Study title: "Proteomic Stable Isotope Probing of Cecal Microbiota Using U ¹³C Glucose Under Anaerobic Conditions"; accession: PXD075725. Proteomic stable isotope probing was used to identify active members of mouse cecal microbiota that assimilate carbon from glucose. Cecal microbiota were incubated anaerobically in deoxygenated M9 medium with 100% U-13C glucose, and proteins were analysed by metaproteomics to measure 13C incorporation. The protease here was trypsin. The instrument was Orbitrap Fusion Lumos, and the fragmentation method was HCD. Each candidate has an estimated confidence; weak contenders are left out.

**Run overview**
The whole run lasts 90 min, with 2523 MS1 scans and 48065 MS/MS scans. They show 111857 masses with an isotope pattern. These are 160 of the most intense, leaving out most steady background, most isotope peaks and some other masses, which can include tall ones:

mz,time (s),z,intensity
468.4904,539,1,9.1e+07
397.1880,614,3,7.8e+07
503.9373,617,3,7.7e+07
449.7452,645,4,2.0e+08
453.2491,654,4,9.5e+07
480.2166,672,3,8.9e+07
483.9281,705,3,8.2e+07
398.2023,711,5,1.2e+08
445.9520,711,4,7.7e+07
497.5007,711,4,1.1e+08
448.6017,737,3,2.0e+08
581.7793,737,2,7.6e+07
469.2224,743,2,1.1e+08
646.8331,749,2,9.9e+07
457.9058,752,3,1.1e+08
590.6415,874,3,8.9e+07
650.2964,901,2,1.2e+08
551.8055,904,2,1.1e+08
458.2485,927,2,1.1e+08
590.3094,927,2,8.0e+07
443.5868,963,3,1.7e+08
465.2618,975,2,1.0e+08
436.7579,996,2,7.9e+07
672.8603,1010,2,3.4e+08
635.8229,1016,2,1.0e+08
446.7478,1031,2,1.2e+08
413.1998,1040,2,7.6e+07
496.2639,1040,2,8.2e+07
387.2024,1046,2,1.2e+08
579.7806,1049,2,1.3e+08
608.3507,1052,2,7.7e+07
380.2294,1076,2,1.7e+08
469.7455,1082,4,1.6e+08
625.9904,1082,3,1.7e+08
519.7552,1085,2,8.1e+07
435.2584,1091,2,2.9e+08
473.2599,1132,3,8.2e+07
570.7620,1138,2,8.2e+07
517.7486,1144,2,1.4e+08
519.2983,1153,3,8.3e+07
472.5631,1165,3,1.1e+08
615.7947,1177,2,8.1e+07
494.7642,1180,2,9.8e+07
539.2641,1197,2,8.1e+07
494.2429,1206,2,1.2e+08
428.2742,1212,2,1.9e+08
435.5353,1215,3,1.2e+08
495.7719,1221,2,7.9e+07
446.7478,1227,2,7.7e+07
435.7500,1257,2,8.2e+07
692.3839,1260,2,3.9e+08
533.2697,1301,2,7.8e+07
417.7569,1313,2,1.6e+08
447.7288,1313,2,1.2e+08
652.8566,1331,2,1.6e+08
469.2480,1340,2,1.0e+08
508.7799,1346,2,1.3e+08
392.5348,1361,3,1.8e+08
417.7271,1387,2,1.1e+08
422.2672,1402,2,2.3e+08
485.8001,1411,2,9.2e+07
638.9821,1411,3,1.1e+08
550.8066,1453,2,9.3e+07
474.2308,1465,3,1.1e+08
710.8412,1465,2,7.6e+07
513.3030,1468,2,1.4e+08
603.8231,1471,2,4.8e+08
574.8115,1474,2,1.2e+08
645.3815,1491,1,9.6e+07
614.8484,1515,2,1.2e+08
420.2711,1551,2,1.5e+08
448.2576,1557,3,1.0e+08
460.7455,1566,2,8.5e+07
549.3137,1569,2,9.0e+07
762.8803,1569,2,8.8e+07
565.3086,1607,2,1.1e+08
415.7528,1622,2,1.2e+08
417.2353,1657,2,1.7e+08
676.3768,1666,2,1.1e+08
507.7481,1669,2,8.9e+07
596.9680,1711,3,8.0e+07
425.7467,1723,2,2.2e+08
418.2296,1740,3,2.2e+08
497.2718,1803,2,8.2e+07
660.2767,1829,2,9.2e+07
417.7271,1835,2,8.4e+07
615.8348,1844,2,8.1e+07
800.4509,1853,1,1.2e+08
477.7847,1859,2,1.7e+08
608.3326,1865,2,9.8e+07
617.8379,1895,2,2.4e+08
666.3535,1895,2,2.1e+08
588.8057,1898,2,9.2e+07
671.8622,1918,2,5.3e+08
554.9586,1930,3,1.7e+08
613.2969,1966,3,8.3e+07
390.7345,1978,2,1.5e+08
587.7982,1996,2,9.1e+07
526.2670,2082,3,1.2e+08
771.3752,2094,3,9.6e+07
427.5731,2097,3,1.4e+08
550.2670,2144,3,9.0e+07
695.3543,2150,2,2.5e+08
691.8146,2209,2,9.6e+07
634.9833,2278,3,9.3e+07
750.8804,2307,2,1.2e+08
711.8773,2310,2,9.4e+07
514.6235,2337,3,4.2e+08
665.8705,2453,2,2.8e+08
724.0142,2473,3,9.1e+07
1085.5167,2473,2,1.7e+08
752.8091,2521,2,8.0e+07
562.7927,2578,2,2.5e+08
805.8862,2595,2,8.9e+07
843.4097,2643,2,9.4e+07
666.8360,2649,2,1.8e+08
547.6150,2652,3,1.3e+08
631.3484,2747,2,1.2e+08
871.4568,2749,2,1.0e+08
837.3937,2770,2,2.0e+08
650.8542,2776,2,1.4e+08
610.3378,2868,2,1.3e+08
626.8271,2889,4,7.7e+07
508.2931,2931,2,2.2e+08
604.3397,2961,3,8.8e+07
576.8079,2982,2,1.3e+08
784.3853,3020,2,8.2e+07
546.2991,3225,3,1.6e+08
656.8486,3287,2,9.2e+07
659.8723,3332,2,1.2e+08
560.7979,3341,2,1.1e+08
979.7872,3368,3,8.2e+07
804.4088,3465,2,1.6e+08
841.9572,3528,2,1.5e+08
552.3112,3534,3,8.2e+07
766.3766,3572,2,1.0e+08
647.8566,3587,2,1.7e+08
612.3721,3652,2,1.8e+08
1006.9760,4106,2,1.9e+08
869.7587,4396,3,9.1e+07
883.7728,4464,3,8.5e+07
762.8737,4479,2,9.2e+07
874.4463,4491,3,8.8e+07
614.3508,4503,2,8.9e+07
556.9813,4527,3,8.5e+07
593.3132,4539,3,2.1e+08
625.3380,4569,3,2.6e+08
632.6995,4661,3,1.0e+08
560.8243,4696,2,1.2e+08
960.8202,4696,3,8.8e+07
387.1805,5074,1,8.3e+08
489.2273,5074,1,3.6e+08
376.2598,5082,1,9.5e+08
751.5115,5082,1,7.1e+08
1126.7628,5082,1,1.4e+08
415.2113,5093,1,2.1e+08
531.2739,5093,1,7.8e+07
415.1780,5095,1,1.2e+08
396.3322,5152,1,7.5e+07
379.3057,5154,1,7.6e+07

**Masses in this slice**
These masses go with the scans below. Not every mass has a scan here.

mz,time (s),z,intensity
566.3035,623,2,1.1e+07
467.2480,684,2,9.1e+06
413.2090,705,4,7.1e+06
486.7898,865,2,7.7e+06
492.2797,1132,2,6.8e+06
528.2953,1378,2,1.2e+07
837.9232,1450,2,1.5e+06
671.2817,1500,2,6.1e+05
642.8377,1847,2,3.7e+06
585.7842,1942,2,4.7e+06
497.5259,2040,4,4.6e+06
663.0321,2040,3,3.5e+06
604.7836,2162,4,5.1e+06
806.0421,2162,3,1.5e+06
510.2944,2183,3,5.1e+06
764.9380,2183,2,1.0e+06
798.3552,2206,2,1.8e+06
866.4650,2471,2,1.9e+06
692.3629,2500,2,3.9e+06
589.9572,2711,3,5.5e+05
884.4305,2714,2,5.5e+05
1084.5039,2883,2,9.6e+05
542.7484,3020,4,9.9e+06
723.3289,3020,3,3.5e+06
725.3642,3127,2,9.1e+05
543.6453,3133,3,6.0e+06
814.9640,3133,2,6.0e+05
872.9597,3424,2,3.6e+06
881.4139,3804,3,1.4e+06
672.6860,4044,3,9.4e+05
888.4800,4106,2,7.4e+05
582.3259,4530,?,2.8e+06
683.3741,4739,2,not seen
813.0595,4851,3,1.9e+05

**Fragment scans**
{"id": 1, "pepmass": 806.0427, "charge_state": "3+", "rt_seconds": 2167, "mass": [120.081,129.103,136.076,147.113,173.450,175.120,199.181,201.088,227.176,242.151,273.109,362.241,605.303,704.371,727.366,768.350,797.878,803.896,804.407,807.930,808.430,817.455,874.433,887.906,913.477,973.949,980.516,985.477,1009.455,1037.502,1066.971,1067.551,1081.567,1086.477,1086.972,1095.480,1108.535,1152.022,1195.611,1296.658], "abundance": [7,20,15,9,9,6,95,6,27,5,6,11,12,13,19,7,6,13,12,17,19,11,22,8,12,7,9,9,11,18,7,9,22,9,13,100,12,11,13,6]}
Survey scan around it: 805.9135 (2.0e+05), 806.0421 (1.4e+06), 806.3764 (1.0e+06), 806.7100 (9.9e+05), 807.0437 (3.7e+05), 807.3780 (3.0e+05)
Fragment matches: 147.11 = y1, 362.24 = y3, 727.37 = y6, 874.43 = y7, 1037.50 = y8, 1108.54 = y9, 1009.46 = y16^2, 1066.97 = y17^2, 1095.48 = y18^2, 1152.02 = y19^2, 768.35 = y19^3, 227.18 = b2, 129.10 = y1-18, 1086.48 = y18-18^2, 1086.97 = y18-17^2, 199.18 = a2, 120.08 = Imm-F, 136.08 = Imm-Y
Candidates:
1. IIGDNTDKYC[+57.0215]QAYFSYDSKK (0.99)
Apparently also in the isolation window: EALTGASYIVSSGGAAR, charge 2, m/z 805.41; its peaks: 175.12 = y1, 201.09 = b2, 605.30 = y7, 704.37 = y8, 817.46 = y9, 980.52 = y10, 1067.55 = y11, 1195.61 = y13, 1296.66 = y14

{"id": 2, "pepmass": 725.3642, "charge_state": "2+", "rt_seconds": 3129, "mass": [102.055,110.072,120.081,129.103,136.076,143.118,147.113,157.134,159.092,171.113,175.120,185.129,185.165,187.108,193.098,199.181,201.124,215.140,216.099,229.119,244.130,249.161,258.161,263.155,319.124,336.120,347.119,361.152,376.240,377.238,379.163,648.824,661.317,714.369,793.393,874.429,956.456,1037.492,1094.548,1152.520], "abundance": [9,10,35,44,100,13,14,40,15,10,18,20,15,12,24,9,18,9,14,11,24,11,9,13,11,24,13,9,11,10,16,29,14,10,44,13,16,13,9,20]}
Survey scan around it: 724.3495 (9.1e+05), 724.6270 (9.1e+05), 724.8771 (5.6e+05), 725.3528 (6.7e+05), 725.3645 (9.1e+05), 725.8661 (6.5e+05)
Fragment matches: 175.12 = y1, 661.32 = y5, 874.43 = y7, 1037.49 = y8, 1152.52 = y9, 185.13 = b2, 157.13 = a2, 102.06 = Imm-E, 136.08 = Imm-Y
Candidates:
1. AIIDYNVDELER (0.99)

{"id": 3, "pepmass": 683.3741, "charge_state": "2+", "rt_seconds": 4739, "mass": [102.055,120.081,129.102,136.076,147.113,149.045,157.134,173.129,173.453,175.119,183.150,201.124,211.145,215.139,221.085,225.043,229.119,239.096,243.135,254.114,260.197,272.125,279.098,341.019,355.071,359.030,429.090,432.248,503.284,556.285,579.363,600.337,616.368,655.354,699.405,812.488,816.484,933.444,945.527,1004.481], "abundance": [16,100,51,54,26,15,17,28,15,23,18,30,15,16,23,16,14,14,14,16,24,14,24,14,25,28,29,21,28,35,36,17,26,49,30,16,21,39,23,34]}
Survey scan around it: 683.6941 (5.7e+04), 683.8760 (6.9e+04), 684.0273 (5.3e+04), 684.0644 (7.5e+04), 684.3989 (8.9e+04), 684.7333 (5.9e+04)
Fragment matches: nothing assigned
Candidates: unassigned

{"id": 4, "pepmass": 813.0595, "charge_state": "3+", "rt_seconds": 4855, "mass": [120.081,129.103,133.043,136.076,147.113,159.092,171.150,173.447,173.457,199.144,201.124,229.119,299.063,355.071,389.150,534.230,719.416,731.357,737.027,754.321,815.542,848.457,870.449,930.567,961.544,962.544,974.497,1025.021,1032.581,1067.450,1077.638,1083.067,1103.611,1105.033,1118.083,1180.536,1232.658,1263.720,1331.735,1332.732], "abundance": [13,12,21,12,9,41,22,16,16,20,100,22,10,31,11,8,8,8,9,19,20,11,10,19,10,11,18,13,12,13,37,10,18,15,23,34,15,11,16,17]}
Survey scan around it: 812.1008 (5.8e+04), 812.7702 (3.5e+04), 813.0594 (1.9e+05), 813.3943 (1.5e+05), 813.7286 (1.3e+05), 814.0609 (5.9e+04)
Fragment matches: nothing assigned
Candidates: no confident match

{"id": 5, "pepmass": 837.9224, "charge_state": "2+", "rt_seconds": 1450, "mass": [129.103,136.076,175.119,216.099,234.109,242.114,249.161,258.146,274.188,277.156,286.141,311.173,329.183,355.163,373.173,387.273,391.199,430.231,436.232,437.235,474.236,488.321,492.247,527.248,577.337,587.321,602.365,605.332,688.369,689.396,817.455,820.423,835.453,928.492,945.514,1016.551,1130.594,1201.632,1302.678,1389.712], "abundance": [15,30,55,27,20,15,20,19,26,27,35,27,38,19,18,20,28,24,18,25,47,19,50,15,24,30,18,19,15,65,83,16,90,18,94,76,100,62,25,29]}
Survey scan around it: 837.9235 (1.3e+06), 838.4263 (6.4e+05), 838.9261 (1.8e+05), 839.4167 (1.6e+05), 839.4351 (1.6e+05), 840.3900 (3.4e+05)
Fragment matches: 175.12 = y1, 274.19 = y2, 387.27 = y3, 488.32 = y4, 602.37 = y5, 689.40 = y6, 817.46 = y7, 945.51 = y8, 1016.55 = y9, 1130.59 = y10, 1201.63 = y11, 1302.68 = y12, 1389.71 = y13, 286.14 = b3, 373.17 = b4, 928.49 = y8-17, 355.16 = b4-18, 527.25 = b6-18, 258.15 = a3, 216.10 = QS internal, 311.17 = NTL-18 internal, 329.18 = NTL internal
Candidates:
1. DGISTANAQQSNTLVR (0.99)

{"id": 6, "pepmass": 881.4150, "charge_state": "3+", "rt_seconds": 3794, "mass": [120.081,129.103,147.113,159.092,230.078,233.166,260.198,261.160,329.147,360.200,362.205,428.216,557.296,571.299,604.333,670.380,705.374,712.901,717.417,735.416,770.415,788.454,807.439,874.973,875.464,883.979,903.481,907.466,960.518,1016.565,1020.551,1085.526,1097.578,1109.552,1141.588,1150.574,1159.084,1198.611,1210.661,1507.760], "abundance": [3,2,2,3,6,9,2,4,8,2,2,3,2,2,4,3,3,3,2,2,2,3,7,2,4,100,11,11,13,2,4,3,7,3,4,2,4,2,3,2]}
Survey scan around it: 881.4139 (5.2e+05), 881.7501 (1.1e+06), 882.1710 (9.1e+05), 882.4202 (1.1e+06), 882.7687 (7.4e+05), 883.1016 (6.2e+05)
Fragment matches: 360.20 = y3, 735.42 = y6, 907.47 = y8, 1020.55 = y9
Candidates:
1. TGEYHTLTGNMSGC[+57.0215]LIGDYVIGQR (0.60)

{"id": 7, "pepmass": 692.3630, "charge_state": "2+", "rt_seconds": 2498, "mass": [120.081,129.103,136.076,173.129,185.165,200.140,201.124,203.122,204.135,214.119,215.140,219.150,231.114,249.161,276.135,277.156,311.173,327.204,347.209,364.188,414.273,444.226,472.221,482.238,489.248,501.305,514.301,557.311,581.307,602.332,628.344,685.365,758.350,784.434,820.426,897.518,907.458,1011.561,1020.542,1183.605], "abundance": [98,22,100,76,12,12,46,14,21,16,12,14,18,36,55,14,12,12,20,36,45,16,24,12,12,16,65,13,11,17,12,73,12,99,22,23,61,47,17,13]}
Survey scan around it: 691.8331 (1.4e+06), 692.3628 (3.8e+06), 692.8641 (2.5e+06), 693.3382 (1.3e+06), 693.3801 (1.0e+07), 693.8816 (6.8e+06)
Fragment matches: 414.27 = y4, 501.31 = y5, 820.43 = y8, 907.46 = y9, 1020.54 = y10, 1183.61 = y11, 201.12 = b2, 364.19 = b3, 129.10 = y1-18, 173.13 = a2, 136.08 = Imm-Y
Candidates:
1. SIYLSSTMSPGIK (0.99)

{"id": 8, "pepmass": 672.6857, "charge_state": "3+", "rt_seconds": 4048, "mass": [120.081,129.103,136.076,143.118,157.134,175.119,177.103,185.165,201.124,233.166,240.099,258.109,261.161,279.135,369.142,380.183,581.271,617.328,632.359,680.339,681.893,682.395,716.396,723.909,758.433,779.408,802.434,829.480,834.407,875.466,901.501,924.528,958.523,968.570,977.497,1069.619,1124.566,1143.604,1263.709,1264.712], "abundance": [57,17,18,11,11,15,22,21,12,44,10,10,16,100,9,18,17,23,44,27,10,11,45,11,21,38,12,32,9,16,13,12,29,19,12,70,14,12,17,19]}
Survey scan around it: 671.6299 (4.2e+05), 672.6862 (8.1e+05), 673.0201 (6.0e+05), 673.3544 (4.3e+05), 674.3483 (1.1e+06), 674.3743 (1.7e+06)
Fragment matches: nothing assigned
Candidates: not identified

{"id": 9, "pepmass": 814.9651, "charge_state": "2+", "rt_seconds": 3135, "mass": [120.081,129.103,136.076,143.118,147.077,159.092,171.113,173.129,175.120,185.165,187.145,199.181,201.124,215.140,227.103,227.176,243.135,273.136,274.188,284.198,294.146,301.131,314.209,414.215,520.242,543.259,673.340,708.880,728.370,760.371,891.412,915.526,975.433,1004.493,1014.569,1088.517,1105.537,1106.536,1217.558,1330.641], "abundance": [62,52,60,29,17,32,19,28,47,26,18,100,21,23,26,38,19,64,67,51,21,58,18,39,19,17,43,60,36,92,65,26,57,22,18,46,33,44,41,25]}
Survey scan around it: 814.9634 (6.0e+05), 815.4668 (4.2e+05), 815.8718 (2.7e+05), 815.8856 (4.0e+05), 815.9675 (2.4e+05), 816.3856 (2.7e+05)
Fragment matches: 175.12 = y1, 274.19 = y2, 915.53 = y8, 171.11 = b2, 284.20 = b3, 143.12 = a2
Candidates:
1. GLITTDIVVKAEDVR (0.90)

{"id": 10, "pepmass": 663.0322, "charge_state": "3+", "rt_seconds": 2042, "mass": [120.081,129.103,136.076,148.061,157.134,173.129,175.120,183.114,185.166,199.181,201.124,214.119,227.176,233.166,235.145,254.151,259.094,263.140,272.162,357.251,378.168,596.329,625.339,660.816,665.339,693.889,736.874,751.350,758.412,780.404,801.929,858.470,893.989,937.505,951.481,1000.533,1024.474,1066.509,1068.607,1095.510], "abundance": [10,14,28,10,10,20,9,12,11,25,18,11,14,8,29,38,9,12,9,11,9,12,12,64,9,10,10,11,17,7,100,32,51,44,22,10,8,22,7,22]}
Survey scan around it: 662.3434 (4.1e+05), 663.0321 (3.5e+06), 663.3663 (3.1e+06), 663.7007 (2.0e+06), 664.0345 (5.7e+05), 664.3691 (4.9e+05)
Fragment matches: 175.12 = y1, 693.89 = y12^2, 758.41 = y13^2, 801.93 = y14^2, 858.47 = y15^2, 893.99 = y16^2, 596.33 = y16^3, 937.51 = y17^2, 625.34 = y17^3, 201.12 = b2, 272.16 = b3, 665.34 = b12^2, 183.11 = b2-18, 254.15 = b3-18, 173.13 = a2, 259.09 = EE internal
Candidates:
1. LSAISEEAERKDVIGTIR (0.90)

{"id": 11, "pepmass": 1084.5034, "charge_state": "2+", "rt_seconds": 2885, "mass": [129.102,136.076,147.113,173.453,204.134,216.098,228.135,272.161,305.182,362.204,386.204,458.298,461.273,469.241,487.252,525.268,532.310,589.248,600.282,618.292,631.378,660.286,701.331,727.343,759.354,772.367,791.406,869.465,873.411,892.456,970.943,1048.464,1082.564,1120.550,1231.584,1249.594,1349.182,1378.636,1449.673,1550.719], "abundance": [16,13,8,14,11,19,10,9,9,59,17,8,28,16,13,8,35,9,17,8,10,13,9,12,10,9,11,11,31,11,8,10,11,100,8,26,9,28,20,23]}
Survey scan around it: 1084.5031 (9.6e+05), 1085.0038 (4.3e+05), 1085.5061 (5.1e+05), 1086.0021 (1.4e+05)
Fragment matches: 147.11 = y1, 204.13 = y2, 305.18 = y3, 362.20 = y4, 461.27 = y5, 532.31 = y6, 631.38 = y7, 791.41 = y8, 892.46 = y9, 1120.55 = y11, 1249.59 = y12, 1378.64 = y13, 1449.67 = y14, 1550.72 = y15, 272.16 = b3, 386.20 = b4, 487.25 = b5, 618.29 = b6, 1048.46 = b10, 129.10 = y1-18, 1231.58 = y12-18, 469.24 = b5-18, 600.28 = b6-18, 701.33 = b7-18, 772.37 = b8-18, 216.10 = NT internal, 228.14 = IN internal, 589.25 = PMTC[+57.0215]V internal, 660.29 = PMTC[+57.0215]VA internal
Candidates:
1. TGINTMTAEEPMTC[+57.0215]VAVGTGK (0.99)

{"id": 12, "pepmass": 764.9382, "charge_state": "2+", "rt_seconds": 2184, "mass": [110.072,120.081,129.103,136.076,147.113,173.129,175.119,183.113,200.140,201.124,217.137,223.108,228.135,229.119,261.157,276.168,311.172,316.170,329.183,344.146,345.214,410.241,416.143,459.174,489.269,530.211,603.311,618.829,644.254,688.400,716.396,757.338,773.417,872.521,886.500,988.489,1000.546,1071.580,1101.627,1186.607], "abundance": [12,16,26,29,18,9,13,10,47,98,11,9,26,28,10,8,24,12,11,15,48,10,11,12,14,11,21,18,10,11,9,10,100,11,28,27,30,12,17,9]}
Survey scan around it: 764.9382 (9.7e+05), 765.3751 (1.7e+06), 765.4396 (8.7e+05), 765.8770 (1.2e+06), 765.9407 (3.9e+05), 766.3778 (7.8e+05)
Fragment matches: 147.11 = y1, 261.16 = y2, 688.40 = y6, 872.52 = y8, 1101.63 = y10, 228.14 = b2, 329.18 = b3, 129.10 = y1-18, 311.17 = b3-18, 410.24 = b4-18, 200.14 = a2
Candidates:
1. NITVTQAIADKINK (0.99)
Apparently also in the isolation window: DLDDANIGLNGSPTK, charge 2, m/z 765.38; its peaks: 229.12 = b2, 344.15 = b3, 345.21 = y3, 459.17 = b4, 489.27 = y5, 530.21 = b5, 603.31 = y6, 644.25 = b6, 716.40 = y7, 757.34 = b7, 773.42 = y8, 886.50 = y9, 1000.55 = y10, 1071.58 = y11, 1186.61 = y12

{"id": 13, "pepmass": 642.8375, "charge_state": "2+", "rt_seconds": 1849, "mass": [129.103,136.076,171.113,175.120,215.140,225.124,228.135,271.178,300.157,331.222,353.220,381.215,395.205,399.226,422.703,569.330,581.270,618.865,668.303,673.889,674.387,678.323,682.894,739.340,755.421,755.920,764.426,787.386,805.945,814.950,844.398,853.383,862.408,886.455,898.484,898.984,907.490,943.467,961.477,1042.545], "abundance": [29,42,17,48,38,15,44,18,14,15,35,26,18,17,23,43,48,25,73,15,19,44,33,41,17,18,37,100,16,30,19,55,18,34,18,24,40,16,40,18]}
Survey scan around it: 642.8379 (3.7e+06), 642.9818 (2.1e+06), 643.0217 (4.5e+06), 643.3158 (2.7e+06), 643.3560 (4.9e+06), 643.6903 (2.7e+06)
Fragment matches: 787.39 = y7, 886.46 = y8, 1042.55 = y10, 300.16 = b3, 399.23 = b4, 129.10 = y1-18, 225.12 = b2-18, 381.22 = b4-18, 215.14 = a2, 353.22 = GVVP internal
Candidates:
1. ELGVVPAEDVEK (0.90)

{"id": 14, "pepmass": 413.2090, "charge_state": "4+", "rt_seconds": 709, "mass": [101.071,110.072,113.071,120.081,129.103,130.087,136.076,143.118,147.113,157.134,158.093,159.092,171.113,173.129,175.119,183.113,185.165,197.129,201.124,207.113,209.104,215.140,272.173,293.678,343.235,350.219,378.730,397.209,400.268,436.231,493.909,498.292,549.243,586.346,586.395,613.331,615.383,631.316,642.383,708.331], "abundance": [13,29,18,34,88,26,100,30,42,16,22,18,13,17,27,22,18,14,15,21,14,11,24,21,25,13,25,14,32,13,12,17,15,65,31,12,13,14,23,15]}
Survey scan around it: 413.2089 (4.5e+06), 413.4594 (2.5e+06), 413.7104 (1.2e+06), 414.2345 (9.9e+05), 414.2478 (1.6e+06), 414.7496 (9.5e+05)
Fragment matches: 175.12 = y1, 631.32 = y5, 493.91 = y12^3, 171.11 = b2, 158.09 = y1-17, 143.12 = a2, 101.07 = Imm-Q, 110.07 = Imm-H, 136.08 = Imm-Y
Candidates:
1. VAPNSHYHIQDVNR (0.60)

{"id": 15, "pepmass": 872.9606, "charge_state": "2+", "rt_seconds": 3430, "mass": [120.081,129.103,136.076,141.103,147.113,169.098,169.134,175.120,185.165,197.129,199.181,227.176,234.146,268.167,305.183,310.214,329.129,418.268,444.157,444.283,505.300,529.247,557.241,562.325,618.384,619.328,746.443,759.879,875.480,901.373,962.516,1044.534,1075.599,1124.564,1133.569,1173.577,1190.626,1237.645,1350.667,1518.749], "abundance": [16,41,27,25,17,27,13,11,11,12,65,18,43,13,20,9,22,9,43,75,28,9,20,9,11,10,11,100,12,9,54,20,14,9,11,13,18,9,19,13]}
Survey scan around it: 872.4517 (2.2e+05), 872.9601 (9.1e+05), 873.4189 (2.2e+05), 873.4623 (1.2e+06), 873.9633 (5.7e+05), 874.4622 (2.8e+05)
Fragment matches: 147.11 = y1, 234.15 = y2, 305.18 = y3, 418.27 = y4, 505.30 = y5, 618.38 = y6, 746.44 = y7, 875.48 = y8, 962.52 = y9, 1075.60 = y10, 1190.63 = y11, 1350.67 = y12, 1518.75 = y14, 759.88 = y14^2, 227.18 = b2, 129.10 = y1-18, 199.18 = a2, 141.10 = PA-28 internal, 169.10 = PA internal, 329.13 = PAC[+57.0215] internal, 444.16 = PAC[+57.0215]D internal, 557.24 = PAC[+57.0215]DI internal
Candidates:
1. LIPAC[+57.0215]DISEQISLASK (0.50)
2. LIPAC[+57.0215]DLSEQISLASK (0.50)

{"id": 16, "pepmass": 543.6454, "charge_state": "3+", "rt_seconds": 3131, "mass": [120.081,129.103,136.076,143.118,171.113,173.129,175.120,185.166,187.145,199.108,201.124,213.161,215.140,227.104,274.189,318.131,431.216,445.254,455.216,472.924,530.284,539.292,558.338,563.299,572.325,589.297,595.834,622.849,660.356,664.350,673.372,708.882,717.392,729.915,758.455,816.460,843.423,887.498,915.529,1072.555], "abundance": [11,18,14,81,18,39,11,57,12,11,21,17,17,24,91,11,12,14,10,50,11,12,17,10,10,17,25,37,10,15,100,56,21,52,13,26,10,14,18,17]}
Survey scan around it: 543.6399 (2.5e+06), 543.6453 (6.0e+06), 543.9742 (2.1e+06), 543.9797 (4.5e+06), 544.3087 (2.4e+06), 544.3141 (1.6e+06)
The same neutral mass as scan 9, in a different charge state and at about the same time. The peaks in common include scan 9's b2, y1, y2 and y8.
Fragment matches: 175.12 = y1, 274.19 = y2, 589.30 = y5, 717.39 = y6, 816.46 = y7, 915.53 = y8, 572.33 = y10^2, 622.85 = y11^2, 673.37 = y12^2, 729.92 = y13^2, 171.11 = b2, 143.12 = a2, 185.17 = IV-28 internal, 187.15 = IT-28 internal, 213.16 = IV internal, 215.14 = IT internal, 318.13 = TTD internal, 431.22 = ITTD internal
Candidates:
1. GLITTDIVVKAEDVR (0.99)

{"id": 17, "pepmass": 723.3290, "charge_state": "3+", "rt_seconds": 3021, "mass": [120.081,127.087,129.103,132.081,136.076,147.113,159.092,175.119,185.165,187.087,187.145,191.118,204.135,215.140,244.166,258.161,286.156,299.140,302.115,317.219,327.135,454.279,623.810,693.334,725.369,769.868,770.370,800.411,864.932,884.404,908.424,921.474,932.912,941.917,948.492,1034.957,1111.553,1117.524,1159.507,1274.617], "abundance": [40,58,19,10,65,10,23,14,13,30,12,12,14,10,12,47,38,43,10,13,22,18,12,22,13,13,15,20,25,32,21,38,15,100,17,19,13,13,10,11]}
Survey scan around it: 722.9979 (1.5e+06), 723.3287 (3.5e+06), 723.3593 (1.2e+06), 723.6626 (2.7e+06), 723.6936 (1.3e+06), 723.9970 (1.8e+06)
Fragment matches: 147.11 = y1, 204.14 = y2, 317.22 = y3, 454.28 = y4, 948.49 = y8, 1111.55 = y9, 1274.62 = y10, 769.87 = y12^2, 884.40 = y15^2, 941.92 = y16^2, 1034.96 = y17^2, 286.16 = b2, 129.10 = y1-18, 932.91 = y16-18^2, 258.16 = a2, 299.14 = YY-28 internal, 302.12 = WD internal, 327.14 = YY internal, 136.08 = Imm-Y, 159.09 = Imm-W, 770.37 = y12^2 13C
Candidates:
1. VWDGGDTYYYHELDHLGK (0.99)

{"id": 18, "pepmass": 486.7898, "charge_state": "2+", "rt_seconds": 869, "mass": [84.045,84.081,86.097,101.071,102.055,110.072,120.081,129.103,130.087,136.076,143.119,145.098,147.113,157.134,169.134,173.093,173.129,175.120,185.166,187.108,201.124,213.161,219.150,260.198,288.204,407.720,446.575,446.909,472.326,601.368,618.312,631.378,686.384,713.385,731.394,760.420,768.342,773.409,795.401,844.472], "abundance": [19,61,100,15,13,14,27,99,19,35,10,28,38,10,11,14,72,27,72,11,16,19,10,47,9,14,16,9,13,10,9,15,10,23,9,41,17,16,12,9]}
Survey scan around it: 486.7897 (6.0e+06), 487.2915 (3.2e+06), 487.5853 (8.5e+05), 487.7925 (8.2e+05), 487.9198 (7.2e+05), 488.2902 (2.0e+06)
Fragment matches: 147.11 = y1, 631.38 = y7, 760.42 = y8, 213.16 = b2, 129.10 = y1-18, 130.09 = y1-17, 185.17 = a2, 84.05 = Imm-E-18, 84.08 = Imm-K-17, 86.10 = Imm-L/I, 102.06 = Imm-E
Candidates:
1. VIEAAVAATK (0.80)
2. KLNEIDIK (0.10)

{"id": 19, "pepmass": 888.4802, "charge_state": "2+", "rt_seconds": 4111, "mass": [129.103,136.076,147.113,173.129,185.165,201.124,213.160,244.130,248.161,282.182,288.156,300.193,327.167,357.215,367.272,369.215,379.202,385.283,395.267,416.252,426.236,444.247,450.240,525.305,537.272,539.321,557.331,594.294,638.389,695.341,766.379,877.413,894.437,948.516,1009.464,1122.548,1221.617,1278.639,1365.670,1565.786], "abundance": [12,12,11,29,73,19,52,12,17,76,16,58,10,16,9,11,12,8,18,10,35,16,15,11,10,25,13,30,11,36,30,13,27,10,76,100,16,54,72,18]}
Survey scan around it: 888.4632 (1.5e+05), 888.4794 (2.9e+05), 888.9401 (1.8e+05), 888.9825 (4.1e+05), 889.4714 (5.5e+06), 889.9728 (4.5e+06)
Fragment matches: 948.52 = y8, 136.08 = Imm-Y
Candidates:
1. SAALEAATLYATEVPLR (0.60)
Apparently also in the isolation window: IVSISGVIDQATGSAMTK, charge 2, m/z 889.47; its peaks: 147.11 = y1, 213.16 = b2, 248.16 = y2, 300.19 = b3, 379.20 = y3, 450.24 = y4, 537.27 = y5, 557.33 = b6, 594.29 = y6, 695.34 = y7, 766.38 = y8, 894.44 = y9, 1009.46 = y10, 1122.55 = y11, 1221.62 = y12, 1278.64 = y13, 1365.67 = y14, 1565.79 = y16

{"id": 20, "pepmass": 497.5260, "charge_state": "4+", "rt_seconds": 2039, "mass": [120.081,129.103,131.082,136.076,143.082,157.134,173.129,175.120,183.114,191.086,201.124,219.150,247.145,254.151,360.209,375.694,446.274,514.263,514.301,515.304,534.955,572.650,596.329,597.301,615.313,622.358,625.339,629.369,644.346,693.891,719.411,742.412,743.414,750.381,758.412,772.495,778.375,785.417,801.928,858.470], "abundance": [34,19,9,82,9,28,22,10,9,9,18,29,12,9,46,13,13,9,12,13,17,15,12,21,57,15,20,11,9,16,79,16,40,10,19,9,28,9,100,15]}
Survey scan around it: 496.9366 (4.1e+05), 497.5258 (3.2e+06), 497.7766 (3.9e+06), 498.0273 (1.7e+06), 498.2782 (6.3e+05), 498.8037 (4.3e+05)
Same neutral mass as scan 10, at another charge and at about the same time. The peaks in common include that scan's b2, y1, y12^2, y13^2, y14^2, y15^2, y16^3 and y17^3.
Fragment matches: 175.12 = y1, 446.27 = y4, 629.37 = y11^2, 693.89 = y12^2, 758.41 = y13^2, 801.93 = y14^2, 534.96 = y14^3, 858.47 = y15^2, 572.65 = y15^3, 596.33 = y16^3, 625.34 = y17^3, 201.12 = b2, 183.11 = b2-18, 254.15 = b3-18, 173.13 = a2
Candidates:
1. LSAISEEAERKDVIGTIR (0.99)

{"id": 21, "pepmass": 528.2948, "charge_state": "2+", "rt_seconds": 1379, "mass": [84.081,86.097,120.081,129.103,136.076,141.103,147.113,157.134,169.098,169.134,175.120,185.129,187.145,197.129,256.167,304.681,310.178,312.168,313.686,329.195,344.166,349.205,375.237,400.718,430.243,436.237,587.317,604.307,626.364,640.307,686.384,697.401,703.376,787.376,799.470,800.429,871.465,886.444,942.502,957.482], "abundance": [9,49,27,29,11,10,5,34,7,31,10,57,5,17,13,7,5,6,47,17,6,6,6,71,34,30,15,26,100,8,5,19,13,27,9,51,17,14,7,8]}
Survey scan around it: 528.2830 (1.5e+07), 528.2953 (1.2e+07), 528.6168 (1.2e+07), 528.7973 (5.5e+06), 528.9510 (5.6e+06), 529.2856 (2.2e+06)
Fragment matches: 175.12 = y1, 375.24 = y3, 604.31 = y5, 703.38 = y6, 800.43 = y7, 400.72 = y7^2, 871.47 = y8, 436.24 = y8^2, 942.50 = y9, 185.13 = b2, 256.17 = b3, 157.13 = a2, 141.10 = AP-28 internal, 169.10 = AP internal, 169.13 = PV-28 internal, 197.13 = PV internal, 86.10 = Imm-L/I
Candidates:
1. LAAPVNDLSR (0.99)

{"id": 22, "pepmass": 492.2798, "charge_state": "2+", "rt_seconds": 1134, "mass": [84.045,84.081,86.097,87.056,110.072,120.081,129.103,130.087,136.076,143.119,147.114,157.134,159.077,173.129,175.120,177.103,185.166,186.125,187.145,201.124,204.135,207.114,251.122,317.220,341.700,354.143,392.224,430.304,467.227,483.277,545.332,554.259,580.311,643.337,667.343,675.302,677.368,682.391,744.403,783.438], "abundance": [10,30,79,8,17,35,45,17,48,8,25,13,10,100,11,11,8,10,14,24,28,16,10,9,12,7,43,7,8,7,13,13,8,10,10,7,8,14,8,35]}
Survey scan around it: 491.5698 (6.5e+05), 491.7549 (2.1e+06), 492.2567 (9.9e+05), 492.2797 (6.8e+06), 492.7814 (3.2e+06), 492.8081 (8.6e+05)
Fragment matches: 147.11 = y1, 204.14 = y2, 317.22 = y3, 430.30 = y4, 545.33 = y5, 682.39 = y6, 341.70 = y6^2, 783.44 = y7, 392.22 = y7^2, 201.12 = b2, 554.26 = b5, 667.34 = b6, 129.10 = y1-18, 130.09 = y1-17, 186.13 = y2-18, 173.13 = a2, 483.28 = p-18^2, 354.14 = THD internal, 467.23 = ITHD internal, 84.08 = Imm-K-17, 86.10 = Imm-L/I, 110.07 = Imm-H
Candidates:
1. SITHDILGK (0.99)

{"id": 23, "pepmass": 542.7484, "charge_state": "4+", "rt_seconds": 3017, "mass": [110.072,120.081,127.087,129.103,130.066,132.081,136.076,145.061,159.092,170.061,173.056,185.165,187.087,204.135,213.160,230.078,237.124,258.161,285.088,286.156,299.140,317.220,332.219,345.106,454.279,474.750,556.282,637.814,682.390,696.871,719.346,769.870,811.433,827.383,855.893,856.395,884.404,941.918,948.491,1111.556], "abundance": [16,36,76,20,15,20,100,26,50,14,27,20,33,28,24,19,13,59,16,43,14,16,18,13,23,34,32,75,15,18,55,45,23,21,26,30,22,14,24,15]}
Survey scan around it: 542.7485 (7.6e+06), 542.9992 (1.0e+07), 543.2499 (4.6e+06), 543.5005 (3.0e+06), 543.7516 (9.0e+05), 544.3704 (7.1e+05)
The same neutral mass as scan 17, at another charge and at about the same time. Shared peaks include scan 17's y2, y3, y4, y8, y9, y12^2, y15^2 and y16^2.
Fragment matches: 204.14 = y2, 317.22 = y3, 454.28 = y4, 682.39 = y6, 811.43 = y7, 948.49 = y8, 474.75 = y8^2, 1111.56 = y9, 556.28 = y9^2, 637.81 = y10^2, 719.35 = y11^2, 769.87 = y12^2, 827.38 = y13^2, 855.89 = y14^2, 884.40 = y15^2, 941.92 = y16^2, 286.16 = b2, 129.10 = y1-18, 258.16 = a2, 145.06 = DG-28 internal, 173.06 = DG internal, 230.08 = DGG internal, 345.11 = DGGD internal, 110.07 = Imm-H, 136.08 = Imm-Y, 159.09 = Imm-W, 856.40 = y14^2 13C
Candidates:
1. VWDGGDTYYYHELDHLGK (0.99)

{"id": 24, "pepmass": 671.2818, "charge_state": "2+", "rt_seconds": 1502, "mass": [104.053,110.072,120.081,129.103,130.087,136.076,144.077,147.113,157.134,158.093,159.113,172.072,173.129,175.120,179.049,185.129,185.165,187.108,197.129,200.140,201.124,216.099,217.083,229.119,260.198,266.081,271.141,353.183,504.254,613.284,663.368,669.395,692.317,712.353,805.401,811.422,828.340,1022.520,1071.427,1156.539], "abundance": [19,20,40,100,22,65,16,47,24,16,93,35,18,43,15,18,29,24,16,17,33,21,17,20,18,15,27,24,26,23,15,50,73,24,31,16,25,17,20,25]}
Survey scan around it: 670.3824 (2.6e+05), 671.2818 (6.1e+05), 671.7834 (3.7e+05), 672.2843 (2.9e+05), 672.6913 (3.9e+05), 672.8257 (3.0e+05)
Fragment matches: 147.11 = y1, 828.34 = y7, 1071.43 = y9, 172.07 = b2, 271.14 = b3, 129.10 = y1-18, 130.09 = y1-17, 144.08 = a2, 104.05 = Imm-M, 120.08 = Imm-F
Candidates:
1. NGVNEGAC[+57.0215]DFMK (0.90)

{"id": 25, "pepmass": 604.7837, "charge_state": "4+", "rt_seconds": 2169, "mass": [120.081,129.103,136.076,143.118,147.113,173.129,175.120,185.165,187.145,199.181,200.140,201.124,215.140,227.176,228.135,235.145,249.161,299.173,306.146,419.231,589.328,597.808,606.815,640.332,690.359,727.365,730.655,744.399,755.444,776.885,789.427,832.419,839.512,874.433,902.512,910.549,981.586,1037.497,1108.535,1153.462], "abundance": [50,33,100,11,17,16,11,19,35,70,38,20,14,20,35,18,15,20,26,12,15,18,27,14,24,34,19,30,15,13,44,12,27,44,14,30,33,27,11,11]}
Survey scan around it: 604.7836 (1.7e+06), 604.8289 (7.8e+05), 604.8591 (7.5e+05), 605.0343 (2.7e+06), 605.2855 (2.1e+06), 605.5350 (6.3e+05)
The same neutral mass as scan 1, in a different charge state and at about the same time. Recurring here: that scan's b2, y1, y6, y7, y8 and y9.
Fragment matches: 147.11 = y1, 640.33 = y5, 727.37 = y6, 874.43 = y7, 1037.50 = y8, 1108.54 = y9, 730.66 = y18^3, 227.18 = b2, 129.10 = y1-18, 199.18 = a2, 120.08 = Imm-F, 136.08 = Imm-Y
Candidates:
1. IIGDNTDKYC[+57.0215]QAYFSYDSKK (0.90)
Apparently also in the isolation window: NLAAGANPIVLR, charge 2, m/z 604.86; its peaks: 175.12 = y1, 228.14 = b2, 299.17 = b3, 839.51 = y8, 910.55 = y9, 981.59 = y10

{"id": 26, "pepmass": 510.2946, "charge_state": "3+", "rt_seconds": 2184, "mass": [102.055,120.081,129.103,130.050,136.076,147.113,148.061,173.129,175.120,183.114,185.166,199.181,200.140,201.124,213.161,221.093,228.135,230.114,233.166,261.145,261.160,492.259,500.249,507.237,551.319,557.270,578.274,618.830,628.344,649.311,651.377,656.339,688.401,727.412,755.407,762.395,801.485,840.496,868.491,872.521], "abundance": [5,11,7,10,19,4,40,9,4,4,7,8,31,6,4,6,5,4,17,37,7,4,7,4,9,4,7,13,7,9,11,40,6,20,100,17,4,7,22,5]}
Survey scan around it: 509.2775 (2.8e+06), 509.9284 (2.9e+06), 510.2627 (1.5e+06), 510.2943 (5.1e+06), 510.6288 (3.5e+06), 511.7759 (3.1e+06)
The same neutral mass as scan 12, at another charge and at about the same time. Shared peaks include that scan's b2, y1, y2, y6 and y8.
Fragment matches: 147.11 = y1, 261.16 = y2, 688.40 = y6, 801.49 = y7, 872.52 = y8, 551.32 = y10^2, 651.38 = y12^2, 228.14 = b2, 129.10 = y1-18, 200.14 = a2
Candidates:
1. NITVTQAIADKINK (0.99)

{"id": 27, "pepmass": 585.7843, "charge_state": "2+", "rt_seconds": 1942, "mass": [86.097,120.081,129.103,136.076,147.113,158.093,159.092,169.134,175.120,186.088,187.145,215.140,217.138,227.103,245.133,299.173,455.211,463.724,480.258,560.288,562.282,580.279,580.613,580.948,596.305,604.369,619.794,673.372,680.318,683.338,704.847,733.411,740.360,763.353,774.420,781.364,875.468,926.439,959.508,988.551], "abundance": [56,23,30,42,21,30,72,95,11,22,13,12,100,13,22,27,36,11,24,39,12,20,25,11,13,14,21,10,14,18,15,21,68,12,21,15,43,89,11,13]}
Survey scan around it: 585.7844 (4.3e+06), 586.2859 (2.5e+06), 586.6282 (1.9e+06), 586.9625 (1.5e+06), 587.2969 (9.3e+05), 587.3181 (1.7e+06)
Fragment matches: 147.11 = y1, 596.31 = y5, 683.34 = y6, 740.36 = y7, 926.44 = y8, 463.72 = y8^2, 245.13 = b2, 129.10 = y1-18, 455.21 = y8-17^2, 217.14 = a2, 86.10 = Imm-L/I, 136.08 = Imm-Y, 159.09 = Imm-W
Candidates:
1. LMWGSYGTQK (0.99)

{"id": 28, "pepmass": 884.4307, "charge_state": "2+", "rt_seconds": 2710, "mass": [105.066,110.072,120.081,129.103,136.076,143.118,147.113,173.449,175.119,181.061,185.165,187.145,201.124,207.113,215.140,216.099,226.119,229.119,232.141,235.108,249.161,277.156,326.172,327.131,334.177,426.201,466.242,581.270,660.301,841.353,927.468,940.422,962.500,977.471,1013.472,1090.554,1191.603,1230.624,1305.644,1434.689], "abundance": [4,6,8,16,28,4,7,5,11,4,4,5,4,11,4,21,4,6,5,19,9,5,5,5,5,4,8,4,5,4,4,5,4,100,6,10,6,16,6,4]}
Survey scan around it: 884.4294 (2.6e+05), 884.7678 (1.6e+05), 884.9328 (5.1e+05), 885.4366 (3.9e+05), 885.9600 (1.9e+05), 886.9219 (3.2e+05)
Fragment matches: 175.12 = y1, 466.24 = y3, 581.27 = y4, 977.47 = y8, 1090.55 = y9, 1191.60 = y10, 1305.64 = y11, 1434.69 = y12, 235.11 = b2, 334.18 = b3, 660.30 = b6-18, 207.11 = a2, 187.15 = TI-28 internal, 201.12 = VE-28 internal, 215.14 = TI internal, 216.10 = NT internal, 229.12 = VE internal, 136.08 = Imm-Y
Candidates:
1. YAVENTIPAVEDYQR (0.99)

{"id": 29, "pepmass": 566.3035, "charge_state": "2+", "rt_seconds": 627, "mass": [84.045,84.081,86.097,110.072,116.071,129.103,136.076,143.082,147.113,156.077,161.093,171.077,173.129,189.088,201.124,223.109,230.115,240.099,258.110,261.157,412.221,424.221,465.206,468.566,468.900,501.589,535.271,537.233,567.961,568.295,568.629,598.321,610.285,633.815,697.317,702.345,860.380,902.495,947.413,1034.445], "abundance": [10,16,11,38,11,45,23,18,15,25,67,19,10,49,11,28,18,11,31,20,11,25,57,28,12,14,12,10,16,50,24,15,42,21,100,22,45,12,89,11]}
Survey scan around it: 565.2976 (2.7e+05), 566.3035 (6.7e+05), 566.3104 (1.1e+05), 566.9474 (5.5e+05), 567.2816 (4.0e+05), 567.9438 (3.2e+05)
Fragment matches: 147.11 = y1, 261.16 = y2, 902.50 = y9, 230.12 = b2, 129.10 = y1-18, 84.05 = Imm-Q-17, 84.08 = Imm-K-17, 86.10 = Imm-L/I
Candidates:
1. TQSATPATINK (0.30)

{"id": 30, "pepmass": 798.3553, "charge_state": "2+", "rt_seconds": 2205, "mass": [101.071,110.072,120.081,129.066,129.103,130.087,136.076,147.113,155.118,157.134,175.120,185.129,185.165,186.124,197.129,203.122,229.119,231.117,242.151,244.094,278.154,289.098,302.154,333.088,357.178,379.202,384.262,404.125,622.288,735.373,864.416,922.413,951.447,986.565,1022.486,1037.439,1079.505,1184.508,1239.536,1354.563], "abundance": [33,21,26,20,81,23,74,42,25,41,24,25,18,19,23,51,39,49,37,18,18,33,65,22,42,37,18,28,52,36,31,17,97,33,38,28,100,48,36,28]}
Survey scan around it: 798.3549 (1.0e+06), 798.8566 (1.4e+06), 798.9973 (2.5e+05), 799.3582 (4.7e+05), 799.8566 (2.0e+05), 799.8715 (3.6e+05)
Fragment matches: 147.11 = y1, 278.15 = y2, 379.20 = y3, 622.29 = y5, 735.37 = y6, 864.42 = y7, 951.45 = y8, 1022.49 = y9, 1079.51 = y10, 1239.54 = y11, 1354.56 = y12, 129.07 = b2, 242.15 = b3, 357.18 = b4, 129.10 = y1-18, 130.09 = y1-17, 101.07 = a2, 157.13 = AL-28 internal, 185.13 = AL internal, 229.12 = LD internal, 244.09 = NE internal, 289.10 = C[+57.0215]GA internal, 333.09 = DC[+57.0215]G internal, 404.13 = DC[+57.0215]GA internal
Candidates:
1. GALDC[+57.0215]GASEINETMK (0.99)

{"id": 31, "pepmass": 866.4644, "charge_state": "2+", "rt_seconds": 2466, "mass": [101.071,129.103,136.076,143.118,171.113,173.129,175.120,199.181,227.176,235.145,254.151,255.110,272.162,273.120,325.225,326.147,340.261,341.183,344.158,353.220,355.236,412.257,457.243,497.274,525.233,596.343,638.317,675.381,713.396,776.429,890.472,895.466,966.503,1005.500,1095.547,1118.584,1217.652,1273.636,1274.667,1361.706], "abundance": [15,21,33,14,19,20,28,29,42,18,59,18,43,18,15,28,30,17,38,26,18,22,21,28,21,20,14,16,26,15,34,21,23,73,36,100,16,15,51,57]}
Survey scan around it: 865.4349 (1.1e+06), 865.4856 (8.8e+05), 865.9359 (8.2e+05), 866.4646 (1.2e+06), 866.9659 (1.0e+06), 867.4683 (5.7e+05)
Fragment matches: 175.12 = y1, 675.38 = y7, 776.43 = y8, 890.47 = y9, 1005.50 = y10, 1118.58 = y11, 1217.65 = y12, 1274.67 = y13, 1361.71 = y14, 171.11 = b2, 272.16 = b3, 254.15 = b3-18, 353.22 = b4-18, 497.27 = b6-18, 596.34 = b7-18, 143.12 = a2
Candidates:
1. VATVSGVIDNTTGAATVR (0.99)

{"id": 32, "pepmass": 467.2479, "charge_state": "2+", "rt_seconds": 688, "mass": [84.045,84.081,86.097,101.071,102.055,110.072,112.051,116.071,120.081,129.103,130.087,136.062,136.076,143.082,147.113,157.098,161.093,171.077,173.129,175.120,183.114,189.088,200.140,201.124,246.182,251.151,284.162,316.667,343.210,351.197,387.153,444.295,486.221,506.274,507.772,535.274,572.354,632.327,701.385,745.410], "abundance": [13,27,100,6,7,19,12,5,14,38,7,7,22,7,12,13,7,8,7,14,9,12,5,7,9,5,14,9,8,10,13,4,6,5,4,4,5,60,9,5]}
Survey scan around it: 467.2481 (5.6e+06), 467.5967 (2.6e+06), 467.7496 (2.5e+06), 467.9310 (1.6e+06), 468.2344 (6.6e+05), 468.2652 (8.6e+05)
Fragment matches: 147.11 = y1, 246.18 = y2, 535.27 = y5, 632.33 = y6, 316.67 = y6^2, 745.41 = y7, 189.09 = b2, 129.10 = y1-18, 130.09 = y1-17, 171.08 = b2-18, 284.16 = b3-18, 161.09 = a2, 387.15 = PSSD internal, 486.22 = PSSDV internal, 84.08 = Imm-K-17, 86.10 = Imm-L/I
Candidates:
1. STIPSSDVK (0.99)

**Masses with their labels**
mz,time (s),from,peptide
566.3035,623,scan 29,TQSATPATINK (only a guess)
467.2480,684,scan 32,STIPSSDVK
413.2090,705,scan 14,VAPNSHYHIQDVNR (uncertain)
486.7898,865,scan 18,VIEAAVAATK (uncertain)
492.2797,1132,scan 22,SITHDILGK
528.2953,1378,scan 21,LAAPVNDLSR
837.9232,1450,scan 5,DGISTANAQQSNTLVR
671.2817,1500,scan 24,NGVNEGAC[+57.0215]DFMK
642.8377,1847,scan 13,ELGVVPAEDVEK
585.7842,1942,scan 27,LMWGSYGTQK
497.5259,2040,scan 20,LSAISEEAERKDVIGTIR
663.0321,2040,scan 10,LSAISEEAERKDVIGTIR
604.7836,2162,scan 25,IIGDNTDKYC[+57.0215]QAYFSYDSKK
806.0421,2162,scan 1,IIGDNTDKYC[+57.0215]QAYFSYDSKK
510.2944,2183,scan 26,NITVTQAIADKINK
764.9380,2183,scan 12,NITVTQAIADKINK
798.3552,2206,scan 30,GALDC[+57.0215]GASEINETMK
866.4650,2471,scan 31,VATVSGVIDNTTGAATVR
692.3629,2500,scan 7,SIYLSSTMSPGIK
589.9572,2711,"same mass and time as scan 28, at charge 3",YAVENTIPAVEDYQR
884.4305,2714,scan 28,YAVENTIPAVEDYQR
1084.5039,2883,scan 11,TGINTMTAEEPMTC[+57.0215]VAVGTGK
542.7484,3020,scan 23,VWDGGDTYYYHELDHLGK
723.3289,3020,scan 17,VWDGGDTYYYHELDHLGK
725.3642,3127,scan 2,AIIDYNVDELER
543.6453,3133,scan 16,GLITTDIVVKAEDVR
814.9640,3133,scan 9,GLITTDIVVKAEDVR
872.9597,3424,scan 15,LIPAC[+57.0215]DISEQISLASK (I or L uncertain)
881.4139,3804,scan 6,TGEYHTLTGNMSGC[+57.0215]LIGDYVIGQR (uncertain)
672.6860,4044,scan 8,unknown
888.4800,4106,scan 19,SAALEAATLYATEVPLR (uncertain)
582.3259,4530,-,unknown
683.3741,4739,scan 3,unknown
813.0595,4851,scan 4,unknown